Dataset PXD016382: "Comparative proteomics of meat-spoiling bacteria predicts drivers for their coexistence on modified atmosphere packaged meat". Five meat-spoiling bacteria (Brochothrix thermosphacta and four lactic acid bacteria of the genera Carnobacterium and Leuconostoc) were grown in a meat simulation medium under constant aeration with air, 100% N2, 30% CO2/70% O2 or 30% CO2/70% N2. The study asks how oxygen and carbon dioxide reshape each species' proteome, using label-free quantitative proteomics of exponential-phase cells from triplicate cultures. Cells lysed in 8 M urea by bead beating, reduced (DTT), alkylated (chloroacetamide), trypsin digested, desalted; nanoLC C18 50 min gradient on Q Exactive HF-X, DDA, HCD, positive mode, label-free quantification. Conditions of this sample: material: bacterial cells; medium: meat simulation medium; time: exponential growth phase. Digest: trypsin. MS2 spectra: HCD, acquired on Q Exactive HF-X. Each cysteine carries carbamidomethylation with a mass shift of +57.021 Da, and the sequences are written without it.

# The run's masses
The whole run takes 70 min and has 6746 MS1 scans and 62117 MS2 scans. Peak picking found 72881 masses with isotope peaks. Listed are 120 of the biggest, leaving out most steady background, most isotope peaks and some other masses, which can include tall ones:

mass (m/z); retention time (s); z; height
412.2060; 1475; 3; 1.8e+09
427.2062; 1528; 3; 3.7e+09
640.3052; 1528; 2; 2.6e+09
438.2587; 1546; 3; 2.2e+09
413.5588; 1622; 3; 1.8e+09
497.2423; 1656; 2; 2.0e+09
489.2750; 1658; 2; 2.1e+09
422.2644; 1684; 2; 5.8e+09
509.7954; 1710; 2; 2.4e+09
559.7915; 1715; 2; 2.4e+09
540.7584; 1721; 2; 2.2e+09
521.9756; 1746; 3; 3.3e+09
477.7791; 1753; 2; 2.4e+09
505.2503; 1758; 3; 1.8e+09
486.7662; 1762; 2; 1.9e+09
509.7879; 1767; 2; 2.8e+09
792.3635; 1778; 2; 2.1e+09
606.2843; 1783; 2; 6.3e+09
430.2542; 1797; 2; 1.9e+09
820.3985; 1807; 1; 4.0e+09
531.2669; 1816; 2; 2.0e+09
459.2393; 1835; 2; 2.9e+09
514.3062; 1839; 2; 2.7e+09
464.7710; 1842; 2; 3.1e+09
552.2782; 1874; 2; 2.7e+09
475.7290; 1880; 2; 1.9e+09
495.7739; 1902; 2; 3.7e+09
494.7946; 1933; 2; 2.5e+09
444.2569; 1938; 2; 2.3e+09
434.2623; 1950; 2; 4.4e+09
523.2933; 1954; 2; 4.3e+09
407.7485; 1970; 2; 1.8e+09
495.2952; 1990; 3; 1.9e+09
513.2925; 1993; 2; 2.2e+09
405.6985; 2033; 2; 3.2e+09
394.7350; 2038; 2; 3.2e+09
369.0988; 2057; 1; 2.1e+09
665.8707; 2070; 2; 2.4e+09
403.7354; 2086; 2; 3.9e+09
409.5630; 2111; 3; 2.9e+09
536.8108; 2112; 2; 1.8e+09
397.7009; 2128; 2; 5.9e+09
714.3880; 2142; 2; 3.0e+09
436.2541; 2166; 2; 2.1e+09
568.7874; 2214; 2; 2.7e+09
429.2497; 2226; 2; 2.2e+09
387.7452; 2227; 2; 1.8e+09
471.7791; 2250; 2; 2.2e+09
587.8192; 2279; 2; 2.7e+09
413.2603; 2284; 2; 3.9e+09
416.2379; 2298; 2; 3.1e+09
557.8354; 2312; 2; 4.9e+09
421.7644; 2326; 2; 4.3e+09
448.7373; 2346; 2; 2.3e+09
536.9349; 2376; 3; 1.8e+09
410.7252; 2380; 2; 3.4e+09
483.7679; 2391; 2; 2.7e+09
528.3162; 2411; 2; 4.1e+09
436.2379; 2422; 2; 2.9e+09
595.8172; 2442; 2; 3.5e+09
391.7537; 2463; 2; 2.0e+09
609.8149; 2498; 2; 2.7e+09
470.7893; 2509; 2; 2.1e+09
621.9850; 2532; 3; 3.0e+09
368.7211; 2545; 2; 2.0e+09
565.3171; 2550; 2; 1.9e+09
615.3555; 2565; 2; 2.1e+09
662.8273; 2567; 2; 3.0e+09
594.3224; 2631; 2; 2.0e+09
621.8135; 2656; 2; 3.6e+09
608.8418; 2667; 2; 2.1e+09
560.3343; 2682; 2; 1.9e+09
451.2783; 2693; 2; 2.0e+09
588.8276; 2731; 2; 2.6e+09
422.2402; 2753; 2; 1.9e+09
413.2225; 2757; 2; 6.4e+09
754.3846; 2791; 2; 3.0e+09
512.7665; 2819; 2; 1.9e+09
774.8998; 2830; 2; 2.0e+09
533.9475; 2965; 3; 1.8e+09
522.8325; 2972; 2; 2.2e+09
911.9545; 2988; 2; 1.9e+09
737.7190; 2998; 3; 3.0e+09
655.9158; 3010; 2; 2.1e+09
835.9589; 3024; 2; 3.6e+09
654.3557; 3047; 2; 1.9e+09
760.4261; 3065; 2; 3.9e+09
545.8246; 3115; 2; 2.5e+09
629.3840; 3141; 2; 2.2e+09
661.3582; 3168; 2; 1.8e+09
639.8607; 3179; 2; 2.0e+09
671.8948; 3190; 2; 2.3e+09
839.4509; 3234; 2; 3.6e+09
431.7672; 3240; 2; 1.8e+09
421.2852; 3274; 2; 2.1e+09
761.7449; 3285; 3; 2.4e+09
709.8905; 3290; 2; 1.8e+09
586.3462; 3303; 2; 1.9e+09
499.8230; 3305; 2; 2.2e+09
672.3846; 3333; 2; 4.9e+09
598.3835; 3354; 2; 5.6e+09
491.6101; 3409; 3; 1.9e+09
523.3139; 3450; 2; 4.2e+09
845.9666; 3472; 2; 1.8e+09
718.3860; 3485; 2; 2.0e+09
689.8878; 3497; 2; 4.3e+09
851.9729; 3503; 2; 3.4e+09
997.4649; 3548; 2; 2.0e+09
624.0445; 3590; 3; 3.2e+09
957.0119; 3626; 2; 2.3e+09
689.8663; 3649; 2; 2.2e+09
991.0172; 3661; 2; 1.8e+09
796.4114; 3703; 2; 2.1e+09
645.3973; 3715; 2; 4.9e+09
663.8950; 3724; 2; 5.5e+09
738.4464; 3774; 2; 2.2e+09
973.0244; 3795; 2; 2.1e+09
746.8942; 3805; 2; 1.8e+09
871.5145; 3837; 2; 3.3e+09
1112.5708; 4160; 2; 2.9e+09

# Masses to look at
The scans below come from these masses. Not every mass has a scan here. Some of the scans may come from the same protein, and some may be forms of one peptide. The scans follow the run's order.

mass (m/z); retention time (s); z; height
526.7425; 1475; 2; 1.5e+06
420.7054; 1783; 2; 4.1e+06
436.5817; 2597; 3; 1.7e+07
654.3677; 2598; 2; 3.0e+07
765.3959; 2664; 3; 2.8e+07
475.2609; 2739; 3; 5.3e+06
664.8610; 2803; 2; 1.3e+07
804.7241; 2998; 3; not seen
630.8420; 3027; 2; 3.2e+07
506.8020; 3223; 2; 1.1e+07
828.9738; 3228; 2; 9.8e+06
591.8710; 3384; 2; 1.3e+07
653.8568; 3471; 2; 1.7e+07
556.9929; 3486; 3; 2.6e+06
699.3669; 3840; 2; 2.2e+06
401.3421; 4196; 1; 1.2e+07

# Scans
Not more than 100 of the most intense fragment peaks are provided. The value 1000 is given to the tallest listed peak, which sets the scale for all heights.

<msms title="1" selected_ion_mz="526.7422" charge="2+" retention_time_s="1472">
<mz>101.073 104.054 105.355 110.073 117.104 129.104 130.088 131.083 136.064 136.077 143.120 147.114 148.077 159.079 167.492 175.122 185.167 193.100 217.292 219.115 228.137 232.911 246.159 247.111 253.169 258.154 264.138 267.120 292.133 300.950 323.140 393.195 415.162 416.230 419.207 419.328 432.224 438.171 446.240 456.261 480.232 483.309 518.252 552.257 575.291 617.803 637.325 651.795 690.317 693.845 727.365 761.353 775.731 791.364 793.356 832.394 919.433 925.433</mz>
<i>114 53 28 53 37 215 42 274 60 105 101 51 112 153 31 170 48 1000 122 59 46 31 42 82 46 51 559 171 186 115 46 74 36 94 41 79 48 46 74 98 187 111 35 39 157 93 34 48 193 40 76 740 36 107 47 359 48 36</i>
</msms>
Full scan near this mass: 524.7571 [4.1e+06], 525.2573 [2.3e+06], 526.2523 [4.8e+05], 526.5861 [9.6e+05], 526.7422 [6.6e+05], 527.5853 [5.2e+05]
Match: unidentified

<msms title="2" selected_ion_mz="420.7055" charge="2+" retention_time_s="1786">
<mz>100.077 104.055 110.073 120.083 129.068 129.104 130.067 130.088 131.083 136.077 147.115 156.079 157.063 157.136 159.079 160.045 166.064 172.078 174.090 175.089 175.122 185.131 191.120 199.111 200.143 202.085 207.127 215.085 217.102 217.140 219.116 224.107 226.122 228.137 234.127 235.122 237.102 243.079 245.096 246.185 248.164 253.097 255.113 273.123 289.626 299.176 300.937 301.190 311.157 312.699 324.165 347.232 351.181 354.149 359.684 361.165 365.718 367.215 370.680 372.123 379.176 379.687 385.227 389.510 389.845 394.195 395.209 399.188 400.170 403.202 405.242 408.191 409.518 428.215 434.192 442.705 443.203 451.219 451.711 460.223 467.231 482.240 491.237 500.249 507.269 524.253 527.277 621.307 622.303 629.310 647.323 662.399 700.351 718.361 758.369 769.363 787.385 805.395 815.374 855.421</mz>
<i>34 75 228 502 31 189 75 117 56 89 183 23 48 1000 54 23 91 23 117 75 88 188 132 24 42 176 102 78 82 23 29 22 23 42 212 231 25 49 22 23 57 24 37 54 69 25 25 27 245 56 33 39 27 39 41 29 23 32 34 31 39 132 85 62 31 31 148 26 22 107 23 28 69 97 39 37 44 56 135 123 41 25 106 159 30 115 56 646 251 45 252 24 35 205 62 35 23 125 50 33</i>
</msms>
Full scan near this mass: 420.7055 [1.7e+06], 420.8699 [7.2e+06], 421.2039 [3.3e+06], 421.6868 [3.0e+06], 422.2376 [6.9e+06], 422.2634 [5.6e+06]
Match: AFDCTVK
Certainty: 90%
Source protein: PRD domain-containing protein (MX635_09635, A0AAW8REW7)
Fragment annotation:
m/z 120.08: imm(F)
m/z 622.30: y5
m/z 129.10: y1-H2O
m/z 147.12: y1
m/z 191.12: a2
m/z 130.09: y1-NH3
m/z 347.23: y3
m/z 769.36: y6
m/z 507.27: y4
m/z 219.12: b2
m/z 246.19: y2

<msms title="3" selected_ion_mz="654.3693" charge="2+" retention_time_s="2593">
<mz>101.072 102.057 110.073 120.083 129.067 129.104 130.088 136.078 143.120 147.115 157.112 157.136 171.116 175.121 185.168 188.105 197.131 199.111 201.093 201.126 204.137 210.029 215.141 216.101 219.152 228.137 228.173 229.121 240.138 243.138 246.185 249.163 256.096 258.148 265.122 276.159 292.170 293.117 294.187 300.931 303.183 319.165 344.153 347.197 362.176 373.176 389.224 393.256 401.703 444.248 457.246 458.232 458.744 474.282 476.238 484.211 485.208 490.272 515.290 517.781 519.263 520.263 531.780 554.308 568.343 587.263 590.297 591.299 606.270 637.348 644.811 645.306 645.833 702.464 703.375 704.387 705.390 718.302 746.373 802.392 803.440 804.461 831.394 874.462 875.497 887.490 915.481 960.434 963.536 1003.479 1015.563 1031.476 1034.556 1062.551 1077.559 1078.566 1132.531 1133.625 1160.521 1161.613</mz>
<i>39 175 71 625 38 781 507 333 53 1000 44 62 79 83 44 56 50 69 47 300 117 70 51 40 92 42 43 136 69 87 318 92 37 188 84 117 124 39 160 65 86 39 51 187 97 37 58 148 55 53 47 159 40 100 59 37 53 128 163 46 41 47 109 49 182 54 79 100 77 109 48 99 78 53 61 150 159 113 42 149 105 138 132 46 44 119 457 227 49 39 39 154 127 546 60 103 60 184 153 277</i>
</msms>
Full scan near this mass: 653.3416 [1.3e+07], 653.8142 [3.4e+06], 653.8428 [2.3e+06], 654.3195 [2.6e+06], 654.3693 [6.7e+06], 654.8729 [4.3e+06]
Match: GDNYRPVIFVK
Certainty: 99%
Source protein: Peptide methionine sulfoxide reductase MsrA (msrA, A0A2R8A0C6)
Fragment annotation:
m/z 147.12: y1
m/z 129.10: y1-H2O
m/z 120.08: imm(F)
m/z 1062.55: b9
m/z 130.09: y1-NH3
m/z 915.48: b8
m/z 136.08: imm(Y)
m/z 246.19: y2
m/z 1161.61: b10
m/z 1133.63: a10
m/z 568.34: y9^2
m/z 802.39: b7
m/z 393.26: y3
m/z 1034.56: a9
m/z 887.49: a8
m/z 531.78: b9^2
m/z 606.27: b5
m/z 401.70: b7^2
m/z 702.46: y6
m/z 228.17: y2-H2O
Probably mixed in: RWDEMLEAEK/2 at m/z 653.82, with y2 276.16, y3 347.20, y4 476.24, b4 587.26, b5 718.30, b6 831.39, b7 960.43, b8 1031.48, b9 1160.52

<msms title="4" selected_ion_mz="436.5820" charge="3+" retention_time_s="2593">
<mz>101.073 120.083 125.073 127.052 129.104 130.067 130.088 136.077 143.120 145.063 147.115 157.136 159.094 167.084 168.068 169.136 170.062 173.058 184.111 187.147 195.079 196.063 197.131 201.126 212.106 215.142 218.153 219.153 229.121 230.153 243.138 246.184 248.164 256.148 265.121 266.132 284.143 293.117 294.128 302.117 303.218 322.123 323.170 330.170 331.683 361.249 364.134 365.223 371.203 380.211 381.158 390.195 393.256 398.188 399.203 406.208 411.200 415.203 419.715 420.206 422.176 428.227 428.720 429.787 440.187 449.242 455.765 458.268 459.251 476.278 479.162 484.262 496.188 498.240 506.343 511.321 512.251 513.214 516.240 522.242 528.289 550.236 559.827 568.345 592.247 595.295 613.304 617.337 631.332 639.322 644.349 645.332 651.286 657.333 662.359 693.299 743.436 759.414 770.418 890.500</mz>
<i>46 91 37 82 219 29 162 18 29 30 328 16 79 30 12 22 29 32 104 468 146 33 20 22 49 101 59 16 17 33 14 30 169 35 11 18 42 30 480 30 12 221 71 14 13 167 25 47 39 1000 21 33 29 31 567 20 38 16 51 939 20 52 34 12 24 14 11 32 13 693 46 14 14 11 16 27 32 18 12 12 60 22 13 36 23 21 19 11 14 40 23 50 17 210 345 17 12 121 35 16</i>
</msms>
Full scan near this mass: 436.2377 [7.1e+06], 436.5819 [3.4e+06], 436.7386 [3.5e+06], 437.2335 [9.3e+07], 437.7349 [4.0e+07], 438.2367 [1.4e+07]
The same neutral mass as scan 3, at another charge and at about the same time. Shared peaks include scan 3's y1, y2, y3 and y9^2.
Match: GDNYRPVIFVK
Certainty: 90%
Source protein: Peptide methionine sulfoxide reductase MsrA (msrA, A0A2R8A0C6)
Fragment annotation:
m/z 147.12: y1
m/z 129.10: y1-H2O
m/z 130.09: y1-NH3
m/z 120.08: imm(F)
m/z 568.35: y9^2
m/z 173.06: b2
m/z 145.06: a2
m/z 246.18: y2
m/z 393.26: y3
m/z 511.32: y8^2
m/z 197.13: y3^2
m/z 136.08: imm(Y)
m/z 506.34: y4
m/z 449.24: b8-H2O^2
m/z 559.83: y9-NH3^2
m/z 429.79: y7^2
m/z 617.34: y10-NH3^2
Probably mixed in: TLEYFAK/2 at m/z 436.24, with b2 215.14, y2 218.15, y3 365.22, y4 528.29, y5 657.33, y6 770.42

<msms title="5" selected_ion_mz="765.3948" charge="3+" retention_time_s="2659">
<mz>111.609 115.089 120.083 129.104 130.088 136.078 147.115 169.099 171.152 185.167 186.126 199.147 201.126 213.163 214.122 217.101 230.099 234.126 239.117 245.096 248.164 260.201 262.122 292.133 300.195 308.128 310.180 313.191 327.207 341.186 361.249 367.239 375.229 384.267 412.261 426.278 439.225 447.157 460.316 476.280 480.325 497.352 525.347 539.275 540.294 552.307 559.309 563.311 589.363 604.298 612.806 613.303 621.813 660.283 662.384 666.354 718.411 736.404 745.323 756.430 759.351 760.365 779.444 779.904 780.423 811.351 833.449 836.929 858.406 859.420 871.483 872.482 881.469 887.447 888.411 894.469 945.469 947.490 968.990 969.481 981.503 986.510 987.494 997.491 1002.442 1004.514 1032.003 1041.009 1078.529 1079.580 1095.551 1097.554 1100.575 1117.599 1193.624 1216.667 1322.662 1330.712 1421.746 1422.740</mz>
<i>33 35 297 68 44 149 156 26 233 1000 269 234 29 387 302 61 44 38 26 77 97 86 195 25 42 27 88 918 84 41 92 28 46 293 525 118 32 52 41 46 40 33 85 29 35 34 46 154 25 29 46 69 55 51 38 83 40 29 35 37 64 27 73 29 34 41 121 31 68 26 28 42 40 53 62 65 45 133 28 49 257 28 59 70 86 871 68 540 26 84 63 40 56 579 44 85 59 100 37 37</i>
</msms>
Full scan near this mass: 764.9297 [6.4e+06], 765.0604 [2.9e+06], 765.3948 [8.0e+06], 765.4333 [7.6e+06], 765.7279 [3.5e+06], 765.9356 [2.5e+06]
Match: VISGYTGGHVENPTYEEVLTK with an M+1 precursor
Certainty: 99%
Source protein: Peptide methionine sulfoxide reductase MsrA (msrA, A0A2R8A0C6)
Fragment annotation:
m/z 185.17: a2
m/z 1041.01: y19^2
m/z 213.16: b2
m/z 147.12: y1
m/z 136.08: imm(Y)
m/z 248.16: y2
m/z 361.25: y3
m/z 1079.58: y9
m/z 997.49: y18^2
m/z 129.10: y1-H2O
m/z 1032.00: y19-H2O^2
m/z 1322.66: y11
m/z 887.45: y16^2
m/z 1193.62: y10
m/z 130.09: y1-NH3
m/z 300.20: b3
m/z 460.32: y4
m/z 881.47: y7
m/z 1097.55: y20^2
m/z 718.41: y6
m/z 1422.74: y12 iso1
m/z 1421.75: y12
m/z 540.29: y9^2
m/z 836.93: y15^2
m/z 779.90: y13^2
m/z 968.99: y17^2
m/z 308.13: int(SGY)
m/z 589.36: y5

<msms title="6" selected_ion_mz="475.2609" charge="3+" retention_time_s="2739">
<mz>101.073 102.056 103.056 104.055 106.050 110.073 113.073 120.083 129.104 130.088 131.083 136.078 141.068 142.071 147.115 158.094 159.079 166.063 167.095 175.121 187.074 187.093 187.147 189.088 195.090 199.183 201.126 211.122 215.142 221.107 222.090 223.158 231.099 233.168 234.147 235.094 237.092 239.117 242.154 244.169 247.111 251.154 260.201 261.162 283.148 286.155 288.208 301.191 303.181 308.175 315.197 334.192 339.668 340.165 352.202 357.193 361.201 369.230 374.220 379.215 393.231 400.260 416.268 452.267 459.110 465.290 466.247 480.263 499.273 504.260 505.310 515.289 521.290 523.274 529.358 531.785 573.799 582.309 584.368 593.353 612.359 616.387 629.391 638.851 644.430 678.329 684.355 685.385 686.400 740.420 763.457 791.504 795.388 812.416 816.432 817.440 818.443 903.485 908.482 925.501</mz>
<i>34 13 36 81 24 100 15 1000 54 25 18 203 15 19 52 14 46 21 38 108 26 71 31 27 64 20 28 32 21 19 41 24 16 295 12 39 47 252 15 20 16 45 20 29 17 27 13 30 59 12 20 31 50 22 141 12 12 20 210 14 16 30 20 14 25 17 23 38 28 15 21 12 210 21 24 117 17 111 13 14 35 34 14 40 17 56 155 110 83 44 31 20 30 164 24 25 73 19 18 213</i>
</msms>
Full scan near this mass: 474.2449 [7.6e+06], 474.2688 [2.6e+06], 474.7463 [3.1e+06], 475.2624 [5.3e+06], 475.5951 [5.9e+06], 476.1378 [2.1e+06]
Match: FITHLQYFAQR
Certainty: 99%
Source protein: PRD domain-containing protein (MX635_09635, A0AAW8REW7)
Fragment annotation:
m/z 120.08: imm(F)
m/z 233.17: a2
m/z 239.12: int(TH)
m/z 925.50: y7
m/z 521.29: y4
m/z 374.22: y3
m/z 136.08: imm(Y)
m/z 812.42: y6
m/z 684.36: y5
m/z 352.20: int(ITH)
m/z 531.79: y8^2
m/z 582.31: y9^2
m/z 175.12: y1
m/z 110.07: imm(H)
m/z 303.18: y2
m/z 251.15: int(HL)
m/z 740.42: b6
m/z 638.85: y10^2
m/z 480.26: int(THLQ)
m/z 612.36: b5
m/z 101.07: imm(Q)
m/z 211.12: int(TH-CO)
m/z 187.15: int(IT-CO)
m/z 334.19: int(ITH-H2O)
m/z 795.39: y6-NH3
m/z 261.16: b2
m/z 499.27: b4
m/z 286.16: y2-NH3
m/z 223.16: int(HL-CO)
m/z 523.27: y8-NH3^2
m/z 215.14: int(IT)
m/z 221.11: int(TH-H2O)
m/z 903.49: b7
m/z 908.48: y7-NH3
m/z 573.80: y9-NH3^2
m/z 465.29: int(ITHL)
m/z 504.26: y4-NH3
m/z 242.15: int(LQ)
m/z 379.22: int(HLQ)
m/z 158.09: y1-NH3
m/z 584.37: a5
m/z 357.19: y3-NH3

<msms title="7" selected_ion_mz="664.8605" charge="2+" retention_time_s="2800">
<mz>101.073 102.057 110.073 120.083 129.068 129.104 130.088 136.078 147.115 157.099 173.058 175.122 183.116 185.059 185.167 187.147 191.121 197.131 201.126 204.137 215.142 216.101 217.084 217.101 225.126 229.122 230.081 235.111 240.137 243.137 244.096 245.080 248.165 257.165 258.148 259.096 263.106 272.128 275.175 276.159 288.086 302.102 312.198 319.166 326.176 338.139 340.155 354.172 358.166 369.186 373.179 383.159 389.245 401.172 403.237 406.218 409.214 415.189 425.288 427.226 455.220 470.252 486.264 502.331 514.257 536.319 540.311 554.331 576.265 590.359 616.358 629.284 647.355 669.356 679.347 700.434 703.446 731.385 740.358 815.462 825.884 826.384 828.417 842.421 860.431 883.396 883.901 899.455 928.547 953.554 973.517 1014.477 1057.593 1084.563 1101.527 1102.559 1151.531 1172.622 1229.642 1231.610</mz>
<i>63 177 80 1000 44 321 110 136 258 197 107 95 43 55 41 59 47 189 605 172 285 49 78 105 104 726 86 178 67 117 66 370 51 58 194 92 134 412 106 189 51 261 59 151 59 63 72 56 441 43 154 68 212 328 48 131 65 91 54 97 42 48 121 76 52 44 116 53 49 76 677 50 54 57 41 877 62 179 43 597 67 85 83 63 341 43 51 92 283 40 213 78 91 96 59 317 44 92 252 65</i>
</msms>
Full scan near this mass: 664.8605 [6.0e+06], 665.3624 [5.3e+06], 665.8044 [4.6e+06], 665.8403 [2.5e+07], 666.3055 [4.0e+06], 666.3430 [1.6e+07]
Match: VGDEIDPTLIEK
Certainty: 99%
Source protein: a variant or close relative of PRD domain-containing protein (MX635_09635, A0AAW8REW7)
Fragment annotation:
m/z 700.43: y6
m/z 815.46: y7
m/z 272.13: b3
m/z 401.17: b4
m/z 129.10: a2
m/z 928.55: y8
m/z 302.10: int(GDE)
m/z 147.12: y1
m/z 1229.64: y11
m/z 389.25: y3
m/z 157.10: b2
m/z 258.15: y2-H2O
m/z 276.16: y2
m/z 102.06: imm(E)
m/z 373.18: a4
m/z 486.26: a5
m/z 130.09: y1-NH3
m/z 427.23: int(IDPT)
m/z 1172.62: y10
m/z 415.19: int(GDEI)
m/z 1057.59: y9
m/z 502.33: y4
m/z 383.16: b4-H2O
m/z 312.20: int(PTL)
m/z 326.18: int(IDP)
m/z 514.26: b5
m/z 629.28: b6
m/z 455.22: int(EIDP)
Probably mixed in: VEEIEDPLMQK/2 at m/z 665.84, with b2 229.12, y2 275.18, b3 358.17, y3 406.22, y5 616.36, y6 731.39, y7 860.43, y8 973.52, y9 1102.56, y10 1231.61

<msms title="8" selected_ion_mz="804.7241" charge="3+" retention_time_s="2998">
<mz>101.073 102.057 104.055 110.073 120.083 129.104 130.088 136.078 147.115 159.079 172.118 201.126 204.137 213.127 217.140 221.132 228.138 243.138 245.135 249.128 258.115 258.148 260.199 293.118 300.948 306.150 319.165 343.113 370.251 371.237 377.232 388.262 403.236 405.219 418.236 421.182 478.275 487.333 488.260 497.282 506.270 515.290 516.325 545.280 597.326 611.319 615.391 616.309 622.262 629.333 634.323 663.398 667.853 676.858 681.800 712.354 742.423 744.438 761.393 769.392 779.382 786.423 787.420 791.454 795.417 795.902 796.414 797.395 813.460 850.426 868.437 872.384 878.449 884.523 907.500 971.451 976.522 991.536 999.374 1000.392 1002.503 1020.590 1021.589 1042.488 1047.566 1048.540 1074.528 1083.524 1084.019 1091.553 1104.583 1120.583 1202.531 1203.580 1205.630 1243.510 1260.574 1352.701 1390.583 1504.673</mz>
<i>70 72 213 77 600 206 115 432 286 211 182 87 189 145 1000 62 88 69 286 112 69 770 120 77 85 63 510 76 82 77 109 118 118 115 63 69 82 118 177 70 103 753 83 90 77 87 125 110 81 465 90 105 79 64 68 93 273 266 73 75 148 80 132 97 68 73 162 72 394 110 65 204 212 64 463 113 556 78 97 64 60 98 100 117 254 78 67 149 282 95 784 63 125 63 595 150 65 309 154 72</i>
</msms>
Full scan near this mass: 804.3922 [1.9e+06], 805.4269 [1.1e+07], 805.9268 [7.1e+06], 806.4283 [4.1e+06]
Match: MIAGETHESGDDFLYEQVQIK with an M+2 precursor
Certainty: 99%
Source protein: PRD domain-containing protein (MX635_09635, A0AAW8REW7)
Fragment annotation:
m/z 217.14: a2
m/z 120.08: imm(F)
m/z 907.50: y7
m/z 136.08: imm(Y)
m/z 147.12: y1
m/z 245.14: b2
m/z 1084.02: y19^2 iso1
m/z 744.44: y6
m/z 104.06: imm(M)
m/z 129.10: y1-H2O
m/z 1390.58: b13
m/z 1243.51: b12
m/z 1083.52: y19^2
m/z 615.39: y5
m/z 260.20: y2
m/z 388.26: y3
m/z 487.33: y4
m/z 130.09: y1-NH3
m/z 1021.59: y8 iso1
m/z 1020.59: y8
m/z 370.25: y3-H2O
m/z 622.26: b12^2
m/z 110.07: imm(H)
m/z 371.24: y3-NH3
m/z 102.06: imm(E)
m/z 101.07: imm(Q)
m/z 258.12: int(AGE)
m/z 421.18: int(YEQ)
m/z 1074.53: y19-H2O^2

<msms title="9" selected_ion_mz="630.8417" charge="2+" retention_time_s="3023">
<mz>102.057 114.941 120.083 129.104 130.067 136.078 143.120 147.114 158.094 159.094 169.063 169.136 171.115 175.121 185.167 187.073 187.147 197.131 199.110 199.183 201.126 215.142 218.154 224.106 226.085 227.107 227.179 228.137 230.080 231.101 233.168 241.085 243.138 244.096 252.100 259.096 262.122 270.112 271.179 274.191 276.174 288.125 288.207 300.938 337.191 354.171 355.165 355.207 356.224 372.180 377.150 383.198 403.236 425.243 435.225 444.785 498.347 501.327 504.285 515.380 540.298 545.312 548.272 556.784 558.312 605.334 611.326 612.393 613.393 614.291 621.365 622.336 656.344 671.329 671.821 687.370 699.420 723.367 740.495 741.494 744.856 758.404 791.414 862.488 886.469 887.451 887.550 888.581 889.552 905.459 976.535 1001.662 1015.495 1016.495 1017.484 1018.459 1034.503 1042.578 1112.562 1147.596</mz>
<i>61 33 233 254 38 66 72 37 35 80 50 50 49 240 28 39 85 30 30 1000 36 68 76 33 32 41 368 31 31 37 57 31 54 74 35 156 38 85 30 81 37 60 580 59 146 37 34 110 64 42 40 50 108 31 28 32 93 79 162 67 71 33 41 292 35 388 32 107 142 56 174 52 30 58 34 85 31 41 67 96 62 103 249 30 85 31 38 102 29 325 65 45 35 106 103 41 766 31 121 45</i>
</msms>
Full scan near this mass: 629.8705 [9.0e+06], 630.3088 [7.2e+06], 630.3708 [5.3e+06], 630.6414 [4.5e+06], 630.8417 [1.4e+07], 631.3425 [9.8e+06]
Match: LIENWTTDLR
Certainty: 99%
Source protein: Sucrose-6-phosphate hydrolase (MX635_02125, A0AAW8R8E1)
Fragment annotation:
m/z 199.18: a2
m/z 1034.50: y8
m/z 288.21: y2
m/z 605.33: y5
m/z 227.18: b2
m/z 905.46: y7
m/z 791.41: y6
m/z 175.12: y1
m/z 504.29: y4
m/z 403.24: y3
m/z 1016.50: y8-H2O
m/z 1017.48: y8-NH3
m/z 159.09: imm(W)
m/z 244.10: int(EN)
m/z 215.14: int(IE-CO)
m/z 356.22: b3
m/z 102.06: imm(E)
m/z 243.14: int(IE)
m/z 1147.60: y9
m/z 158.09: y1-NH3
m/z 226.09: int(EN-H2O)
m/z 887.45: y7-H2O
m/z 656.34: b5
m/z 271.18: y2-NH3
Probably mixed in: EGTIFNDPEQAFHEVR/3 at m/z 630.31, with b2 187.07, y2 274.19, b3 288.13, y4 540.30, y5 687.37, y6 758.40, y7 886.47, y9 1112.56

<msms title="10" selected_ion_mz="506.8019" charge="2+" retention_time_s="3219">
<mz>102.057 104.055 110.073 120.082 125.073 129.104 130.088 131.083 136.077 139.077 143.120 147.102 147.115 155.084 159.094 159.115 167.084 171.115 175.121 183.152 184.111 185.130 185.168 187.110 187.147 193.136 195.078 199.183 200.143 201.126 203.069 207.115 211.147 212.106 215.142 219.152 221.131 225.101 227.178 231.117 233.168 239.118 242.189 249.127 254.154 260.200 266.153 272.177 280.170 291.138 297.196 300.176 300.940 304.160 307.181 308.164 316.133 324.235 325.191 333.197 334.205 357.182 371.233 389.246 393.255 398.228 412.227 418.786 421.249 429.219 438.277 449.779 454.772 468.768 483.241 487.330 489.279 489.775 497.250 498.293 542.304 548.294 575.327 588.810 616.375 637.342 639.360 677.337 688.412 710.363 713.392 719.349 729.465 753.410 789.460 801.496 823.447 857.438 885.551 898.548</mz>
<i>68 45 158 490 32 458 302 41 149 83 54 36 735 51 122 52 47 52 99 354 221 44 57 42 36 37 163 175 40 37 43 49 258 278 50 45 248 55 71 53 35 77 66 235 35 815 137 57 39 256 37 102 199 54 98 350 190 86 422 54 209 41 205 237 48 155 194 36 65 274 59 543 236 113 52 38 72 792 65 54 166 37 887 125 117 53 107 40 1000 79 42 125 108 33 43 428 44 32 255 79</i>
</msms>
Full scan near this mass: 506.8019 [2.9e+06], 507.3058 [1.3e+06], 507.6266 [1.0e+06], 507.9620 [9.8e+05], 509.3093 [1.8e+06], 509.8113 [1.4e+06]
Match: NPLIWEIK
Certainty: 99%
Source protein: PRD domain-containing protein (MX635_09635, A0AAW8REW7)
Fragment annotation:
m/z 688.41: y5
m/z 575.33: y4
m/z 260.20: y2
m/z 147.12: y1
m/z 449.78: y7^2
m/z 129.10: y1-H2O
m/z 801.50: y6
m/z 325.19: b3
m/z 183.15: int(PL-CO)
m/z 308.16: b3-NH3
m/z 130.09: y1-NH3
m/z 212.11: b2
m/z 429.22: int(IWE)
m/z 211.15: int(PL)
m/z 389.25: y3
m/z 184.11: a2
m/z 371.23: y3-H2O
m/z 316.13: int(WE)
m/z 199.18: int(LI-CO)
m/z 542.30: int(LIWE)
m/z 195.08: b2-NH3
m/z 159.09: imm(W)
m/z 639.36: int(PLIWE)
m/z 300.18: int(IW)
m/z 307.18: b3-H2O
m/z 324.24: int(PLI)
m/z 898.55: y7
m/z 227.18: int(LI)
m/z 102.06: imm(E)
m/z 242.19: y2-H2O
m/z 421.25: b4-NH3
m/z 438.28: b4
m/z 272.18: int(IW-CO)
m/z 498.29: parent-NH3^2
m/z 297.20: a3
m/z 753.41: b6

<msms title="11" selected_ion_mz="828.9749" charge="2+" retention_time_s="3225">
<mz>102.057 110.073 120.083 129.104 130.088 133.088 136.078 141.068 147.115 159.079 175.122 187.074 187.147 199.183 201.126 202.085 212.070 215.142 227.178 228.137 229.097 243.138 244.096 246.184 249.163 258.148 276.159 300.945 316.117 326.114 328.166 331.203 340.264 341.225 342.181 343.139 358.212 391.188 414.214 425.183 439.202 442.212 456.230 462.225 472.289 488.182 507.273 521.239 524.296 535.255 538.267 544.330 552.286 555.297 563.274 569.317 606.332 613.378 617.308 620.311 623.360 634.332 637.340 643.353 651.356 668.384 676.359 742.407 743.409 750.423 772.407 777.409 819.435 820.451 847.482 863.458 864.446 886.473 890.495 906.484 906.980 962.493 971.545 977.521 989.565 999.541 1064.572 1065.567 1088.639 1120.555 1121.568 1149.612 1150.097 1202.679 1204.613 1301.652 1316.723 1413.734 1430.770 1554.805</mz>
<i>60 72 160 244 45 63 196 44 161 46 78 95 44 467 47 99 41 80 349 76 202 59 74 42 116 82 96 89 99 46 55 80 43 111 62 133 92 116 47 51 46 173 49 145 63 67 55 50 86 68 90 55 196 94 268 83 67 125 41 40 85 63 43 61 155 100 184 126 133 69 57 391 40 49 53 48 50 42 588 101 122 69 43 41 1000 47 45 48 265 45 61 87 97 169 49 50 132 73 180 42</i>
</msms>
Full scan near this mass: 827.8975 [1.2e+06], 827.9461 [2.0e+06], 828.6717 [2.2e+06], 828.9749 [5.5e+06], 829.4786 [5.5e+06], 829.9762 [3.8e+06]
Match: ILNNNVVLTLTADEK
Certainty: 99%
Source protein: PRD domain-containing protein (MX635_09635, A0AAW8REW7)
Fragment annotation:
m/z 989.57: y9
m/z 890.50: y8
m/z 199.18: a2
m/z 777.41: y7
m/z 227.18: b2
m/z 563.27: y5
m/z 1088.64: y10
m/z 129.10: y1-H2O
m/z 229.10: int(NN)
m/z 552.29: b5-NH3
m/z 676.36: y6
m/z 1430.77: y13
m/z 442.21: int(NNNV)
m/z 1202.68: y11
m/z 147.12: y1
m/z 651.36: b6-NH3
m/z 462.23: y4
m/z 343.14: int(NNN)
m/z 1316.72: y12
m/z 391.19: y3
m/z 341.23: b3
m/z 668.38: b6
m/z 316.12: int(ADE)
m/z 276.16: y2
m/z 187.07: int(AD)
m/z 569.32: b5
m/z 258.15: y2-H2O
m/z 215.14: int(LT)
m/z 228.14: int(LN)
m/z 1413.73: y13-NH3
m/z 750.42: b7-NH3
m/z 342.18: int(LNN)
m/z 102.06: imm(E)
m/z 328.17: int(NNV)
m/z 159.08: int(AD-CO)
m/z 130.09: y1-NH3
m/z 187.15: int(LT-CO)
m/z 971.55: y9-H2O

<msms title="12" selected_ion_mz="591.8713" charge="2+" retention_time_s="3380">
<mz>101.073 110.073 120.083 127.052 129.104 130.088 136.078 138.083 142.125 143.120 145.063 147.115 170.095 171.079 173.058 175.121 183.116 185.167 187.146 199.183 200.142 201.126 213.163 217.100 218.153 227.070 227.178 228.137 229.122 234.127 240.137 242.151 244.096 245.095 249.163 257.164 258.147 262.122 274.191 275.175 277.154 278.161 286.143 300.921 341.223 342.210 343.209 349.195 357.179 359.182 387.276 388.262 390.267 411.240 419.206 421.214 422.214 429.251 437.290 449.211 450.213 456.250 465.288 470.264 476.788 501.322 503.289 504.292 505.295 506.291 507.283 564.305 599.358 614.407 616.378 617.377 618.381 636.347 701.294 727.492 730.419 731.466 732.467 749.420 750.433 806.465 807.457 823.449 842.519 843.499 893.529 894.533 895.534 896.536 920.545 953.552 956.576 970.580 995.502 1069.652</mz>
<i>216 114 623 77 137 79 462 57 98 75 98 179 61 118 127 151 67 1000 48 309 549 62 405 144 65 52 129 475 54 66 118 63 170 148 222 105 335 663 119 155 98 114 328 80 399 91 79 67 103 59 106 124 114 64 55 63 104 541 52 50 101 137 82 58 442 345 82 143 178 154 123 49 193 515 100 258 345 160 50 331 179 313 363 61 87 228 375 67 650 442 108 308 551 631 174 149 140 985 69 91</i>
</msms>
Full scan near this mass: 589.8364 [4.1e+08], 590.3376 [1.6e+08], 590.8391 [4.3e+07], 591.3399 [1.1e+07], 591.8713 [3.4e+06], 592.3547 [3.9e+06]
Match: IVQDILNIVR
Certainty: 99%
Source protein: PRD domain-containing protein (MX635_09635, A0AAW8REW7)
Fragment annotation:
m/z 185.17: a2
m/z 970.58: y8
m/z 842.52: y7
m/z 614.41: y5
m/z 476.79: y8-H2O^2
m/z 213.16: b2
m/z 341.22: b3
m/z 501.32: y4
m/z 727.49: y6
m/z 101.07: imm(Q)
m/z 175.12: y1
m/z 953.55: y8-NH3
m/z 456.25: b4
m/z 274.19: y2
m/z 387.28: y3
m/z 257.16: y2-NH3
m/z 357.18: int(QDI)
m/z 1069.65: y9
m/z 470.26: int(QDIL)

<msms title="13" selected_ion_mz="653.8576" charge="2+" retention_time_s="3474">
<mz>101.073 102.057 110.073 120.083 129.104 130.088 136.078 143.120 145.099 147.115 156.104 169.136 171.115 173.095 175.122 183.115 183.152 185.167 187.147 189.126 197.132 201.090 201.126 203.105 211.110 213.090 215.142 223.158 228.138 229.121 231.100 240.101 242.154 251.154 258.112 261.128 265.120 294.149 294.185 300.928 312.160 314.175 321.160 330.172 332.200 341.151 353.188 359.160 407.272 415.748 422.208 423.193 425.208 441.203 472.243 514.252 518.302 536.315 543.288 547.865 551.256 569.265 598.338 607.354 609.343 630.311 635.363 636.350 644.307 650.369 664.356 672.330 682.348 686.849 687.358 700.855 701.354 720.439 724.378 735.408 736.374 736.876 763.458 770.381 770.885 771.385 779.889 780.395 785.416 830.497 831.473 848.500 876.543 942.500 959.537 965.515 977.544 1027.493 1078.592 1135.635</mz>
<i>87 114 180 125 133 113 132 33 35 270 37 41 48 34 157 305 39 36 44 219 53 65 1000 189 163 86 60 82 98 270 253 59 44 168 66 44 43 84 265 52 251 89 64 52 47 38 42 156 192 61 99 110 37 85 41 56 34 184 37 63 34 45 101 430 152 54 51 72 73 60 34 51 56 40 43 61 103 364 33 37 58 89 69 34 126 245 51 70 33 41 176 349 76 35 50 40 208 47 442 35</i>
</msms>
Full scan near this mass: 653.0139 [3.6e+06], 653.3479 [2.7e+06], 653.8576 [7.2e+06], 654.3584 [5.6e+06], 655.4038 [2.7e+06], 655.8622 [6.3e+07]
Match: EVTEQLAELFK
Certainty: 99%
Source protein: PRD domain-containing protein (MX635_09635, A0AAW8REW7)
Fragment annotation:
m/z 201.13: a2
m/z 1078.59: y9
m/z 607.35: y5
m/z 720.44: y6
m/z 848.50: y7
m/z 147.12: y1
m/z 229.12: b2
m/z 294.19: y2
m/z 231.10: int(TE)
m/z 312.16: b3-H2O
m/z 977.54: y8
m/z 407.27: y3
m/z 203.11: int(TE-CO)
m/z 536.32: y4
m/z 831.47: y7-NH3
m/z 211.11: b2-H2O
m/z 359.16: int(TEQ)
m/z 129.10: y1-H2O
m/z 120.08: imm(F)
m/z 102.06: a1
m/z 130.09: y1-NH3
m/z 314.18: int(LAE)
m/z 101.07: imm(Q)
m/z 213.09: int(TE-H2O)
m/z 441.20: b4-H2O
m/z 258.11: int(EQ)
m/z 201.09: int(AE)
m/z 415.75: y7-H2O^2
m/z 240.10: int(EQ-H2O)
m/z 682.35: b6-H2O
m/z 330.17: b3
m/z 959.54: y8-H2O
m/z 569.27: b5-H2O
m/z 242.15: int(QL)
m/z 472.24: int(TEQL)
m/z 341.15: int(TEQ-H2O)
m/z 173.10: int(AE-CO)
m/z 518.30: y4-H2O

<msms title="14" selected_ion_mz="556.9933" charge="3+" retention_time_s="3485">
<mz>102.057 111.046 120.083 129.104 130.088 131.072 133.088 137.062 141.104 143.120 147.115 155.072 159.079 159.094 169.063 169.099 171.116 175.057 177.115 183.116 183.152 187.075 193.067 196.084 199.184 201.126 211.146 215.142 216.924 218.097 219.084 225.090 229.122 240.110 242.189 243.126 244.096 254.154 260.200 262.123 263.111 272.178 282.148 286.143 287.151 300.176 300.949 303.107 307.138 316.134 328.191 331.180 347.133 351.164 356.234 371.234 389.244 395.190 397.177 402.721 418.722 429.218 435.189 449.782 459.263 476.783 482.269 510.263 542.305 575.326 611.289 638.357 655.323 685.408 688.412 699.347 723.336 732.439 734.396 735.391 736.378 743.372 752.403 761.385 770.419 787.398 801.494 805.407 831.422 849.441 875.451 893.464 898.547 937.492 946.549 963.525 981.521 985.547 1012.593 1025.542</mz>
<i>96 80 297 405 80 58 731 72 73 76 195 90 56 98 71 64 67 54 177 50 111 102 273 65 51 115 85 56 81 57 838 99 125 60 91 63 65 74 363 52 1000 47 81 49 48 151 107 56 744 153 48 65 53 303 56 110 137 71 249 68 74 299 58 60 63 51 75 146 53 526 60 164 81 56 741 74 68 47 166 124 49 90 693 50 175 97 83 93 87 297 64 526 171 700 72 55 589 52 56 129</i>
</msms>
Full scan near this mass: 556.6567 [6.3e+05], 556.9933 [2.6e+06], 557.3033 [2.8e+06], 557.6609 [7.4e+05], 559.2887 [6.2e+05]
Match: EGLDLKNPLIWEIK with an M+1 precursor
Certainty: 99%
Source protein: PRD domain-containing protein (MX635_09635, A0AAW8REW7)
Fragment annotation:
m/z 688.41: y5
m/z 752.40: b7-H2O
m/z 575.33: y4
m/z 129.10: y1-H2O
m/z 260.20: y2
m/z 429.22: int(IWE)
m/z 397.18: b4-H2O
m/z 147.12: y1
m/z 770.42: b7
m/z 898.55: y7
m/z 638.36: b6-H2O
m/z 510.26: b5-H2O
m/z 389.24: y3
m/z 371.23: y3-H2O
m/z 187.08: b2
m/z 159.09: imm(W)
m/z 102.06: a1
m/z 242.19: y2-H2O
m/z 801.49: y6
m/z 282.15: b3-H2O
m/z 130.09: y1-NH3
m/z 482.27: b9-NH3^2
m/z 169.06: b2-H2O
m/z 449.78: y7^2
m/z 1012.59: y8
m/z 356.23: int(LKN)
m/z 159.08: a2
m/z 963.53: b9-NH3
m/z 542.31: int(LIWE)
m/z 286.14: int(GLD)
m/z 732.44: y12-H2O^2

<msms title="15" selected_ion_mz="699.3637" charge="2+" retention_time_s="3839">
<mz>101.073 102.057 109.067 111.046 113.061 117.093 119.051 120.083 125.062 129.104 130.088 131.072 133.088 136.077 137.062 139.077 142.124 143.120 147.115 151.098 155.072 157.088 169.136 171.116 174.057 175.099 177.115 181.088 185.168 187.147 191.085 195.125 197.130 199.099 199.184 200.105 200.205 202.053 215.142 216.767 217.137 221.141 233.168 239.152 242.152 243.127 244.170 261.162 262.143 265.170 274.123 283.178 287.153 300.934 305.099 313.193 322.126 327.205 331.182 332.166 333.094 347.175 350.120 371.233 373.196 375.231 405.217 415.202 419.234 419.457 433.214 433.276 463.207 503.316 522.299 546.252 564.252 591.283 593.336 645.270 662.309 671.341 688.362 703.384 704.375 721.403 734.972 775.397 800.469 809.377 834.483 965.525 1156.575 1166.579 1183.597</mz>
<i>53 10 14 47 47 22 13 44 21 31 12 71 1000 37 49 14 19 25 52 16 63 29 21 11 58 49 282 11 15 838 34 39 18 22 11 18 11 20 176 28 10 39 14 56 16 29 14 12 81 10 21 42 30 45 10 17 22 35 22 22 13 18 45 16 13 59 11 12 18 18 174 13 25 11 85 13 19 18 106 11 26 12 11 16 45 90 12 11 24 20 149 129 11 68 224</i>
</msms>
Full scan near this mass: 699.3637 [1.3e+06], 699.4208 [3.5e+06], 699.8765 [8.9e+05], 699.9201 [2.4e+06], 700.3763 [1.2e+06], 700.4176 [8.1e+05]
Match: TLNNQFASFIDK
Certainty: 55%
Lower-ranked matches: other 45%
Fragment annotation:
m/z 187.15: a2
m/z 1183.60: y10
m/z 215.14: b2
m/z 522.30: y4
m/z 262.14: y2
m/z 375.23: y3
m/z 101.07: imm(Q)
m/z 147.12: y1
m/z 120.08: imm(F)
m/z 129.10: y1-H2O
m/z 197.13: b2-H2O
m/z 347.18: int(QFA)
m/z 419.23: int(ASFI)
m/z 130.09: y1-NH3
m/z 405.22: y7-H2O^2

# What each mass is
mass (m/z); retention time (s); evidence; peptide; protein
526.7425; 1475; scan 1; unlabelled; -
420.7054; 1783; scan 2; AFDCTVK; PRD domain-containing protein (A0AAW8REW7)
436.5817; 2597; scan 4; GDNYRPVIFVK; msrA
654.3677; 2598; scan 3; GDNYRPVIFVK; msrA
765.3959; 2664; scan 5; VISGYTGGHVENPTYEEVLTK with an M+1 precursor; msrA
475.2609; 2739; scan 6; FITHLQYFAQR; PRD domain-containing protein (A0AAW8REW7)
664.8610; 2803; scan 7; VGDEIDPTLIEK; a variant or close relative of PRD domain-containing protein (A0AAW8REW7)
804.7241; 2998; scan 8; MIAGETHESGDDFLYEQVQIK with an M+2 precursor; PRD domain-containing protein (A0AAW8REW7)
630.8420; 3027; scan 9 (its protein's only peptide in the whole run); LIENWTTDLR; Sucrose-6-phosphate hydrolase (A0AAW8R8E1) (rests on one peptide)
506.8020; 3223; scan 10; NPLIWEIK; PRD domain-containing protein (A0AAW8REW7)
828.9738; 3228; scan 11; ILNNNVVLTLTADEK; PRD domain-containing protein (A0AAW8REW7)
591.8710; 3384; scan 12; IVQDILNIVR; PRD domain-containing protein (A0AAW8REW7)
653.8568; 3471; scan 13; EVTEQLAELFK; PRD domain-containing protein (A0AAW8REW7)
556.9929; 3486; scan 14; EGLDLKNPLIWEIK with an M+1 precursor; PRD domain-containing protein (A0AAW8REW7)
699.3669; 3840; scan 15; TLNNQFASFIDK (uncertain); -
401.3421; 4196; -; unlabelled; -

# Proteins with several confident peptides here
- Scans 2, 6, 7, 8, 10, 11, 12, 13 and 14: 9 peptides of PRD domain-containing protein (MX635_09635, A0AAW8REW7) or of its close relatives.
- Scans 3, 4 and 5: 2 peptides of Peptide methionine sulfoxide reductase MsrA (msrA, A0A2R8A0C6). These scans cover residues 28-48 and 91-101 of its 170 residues.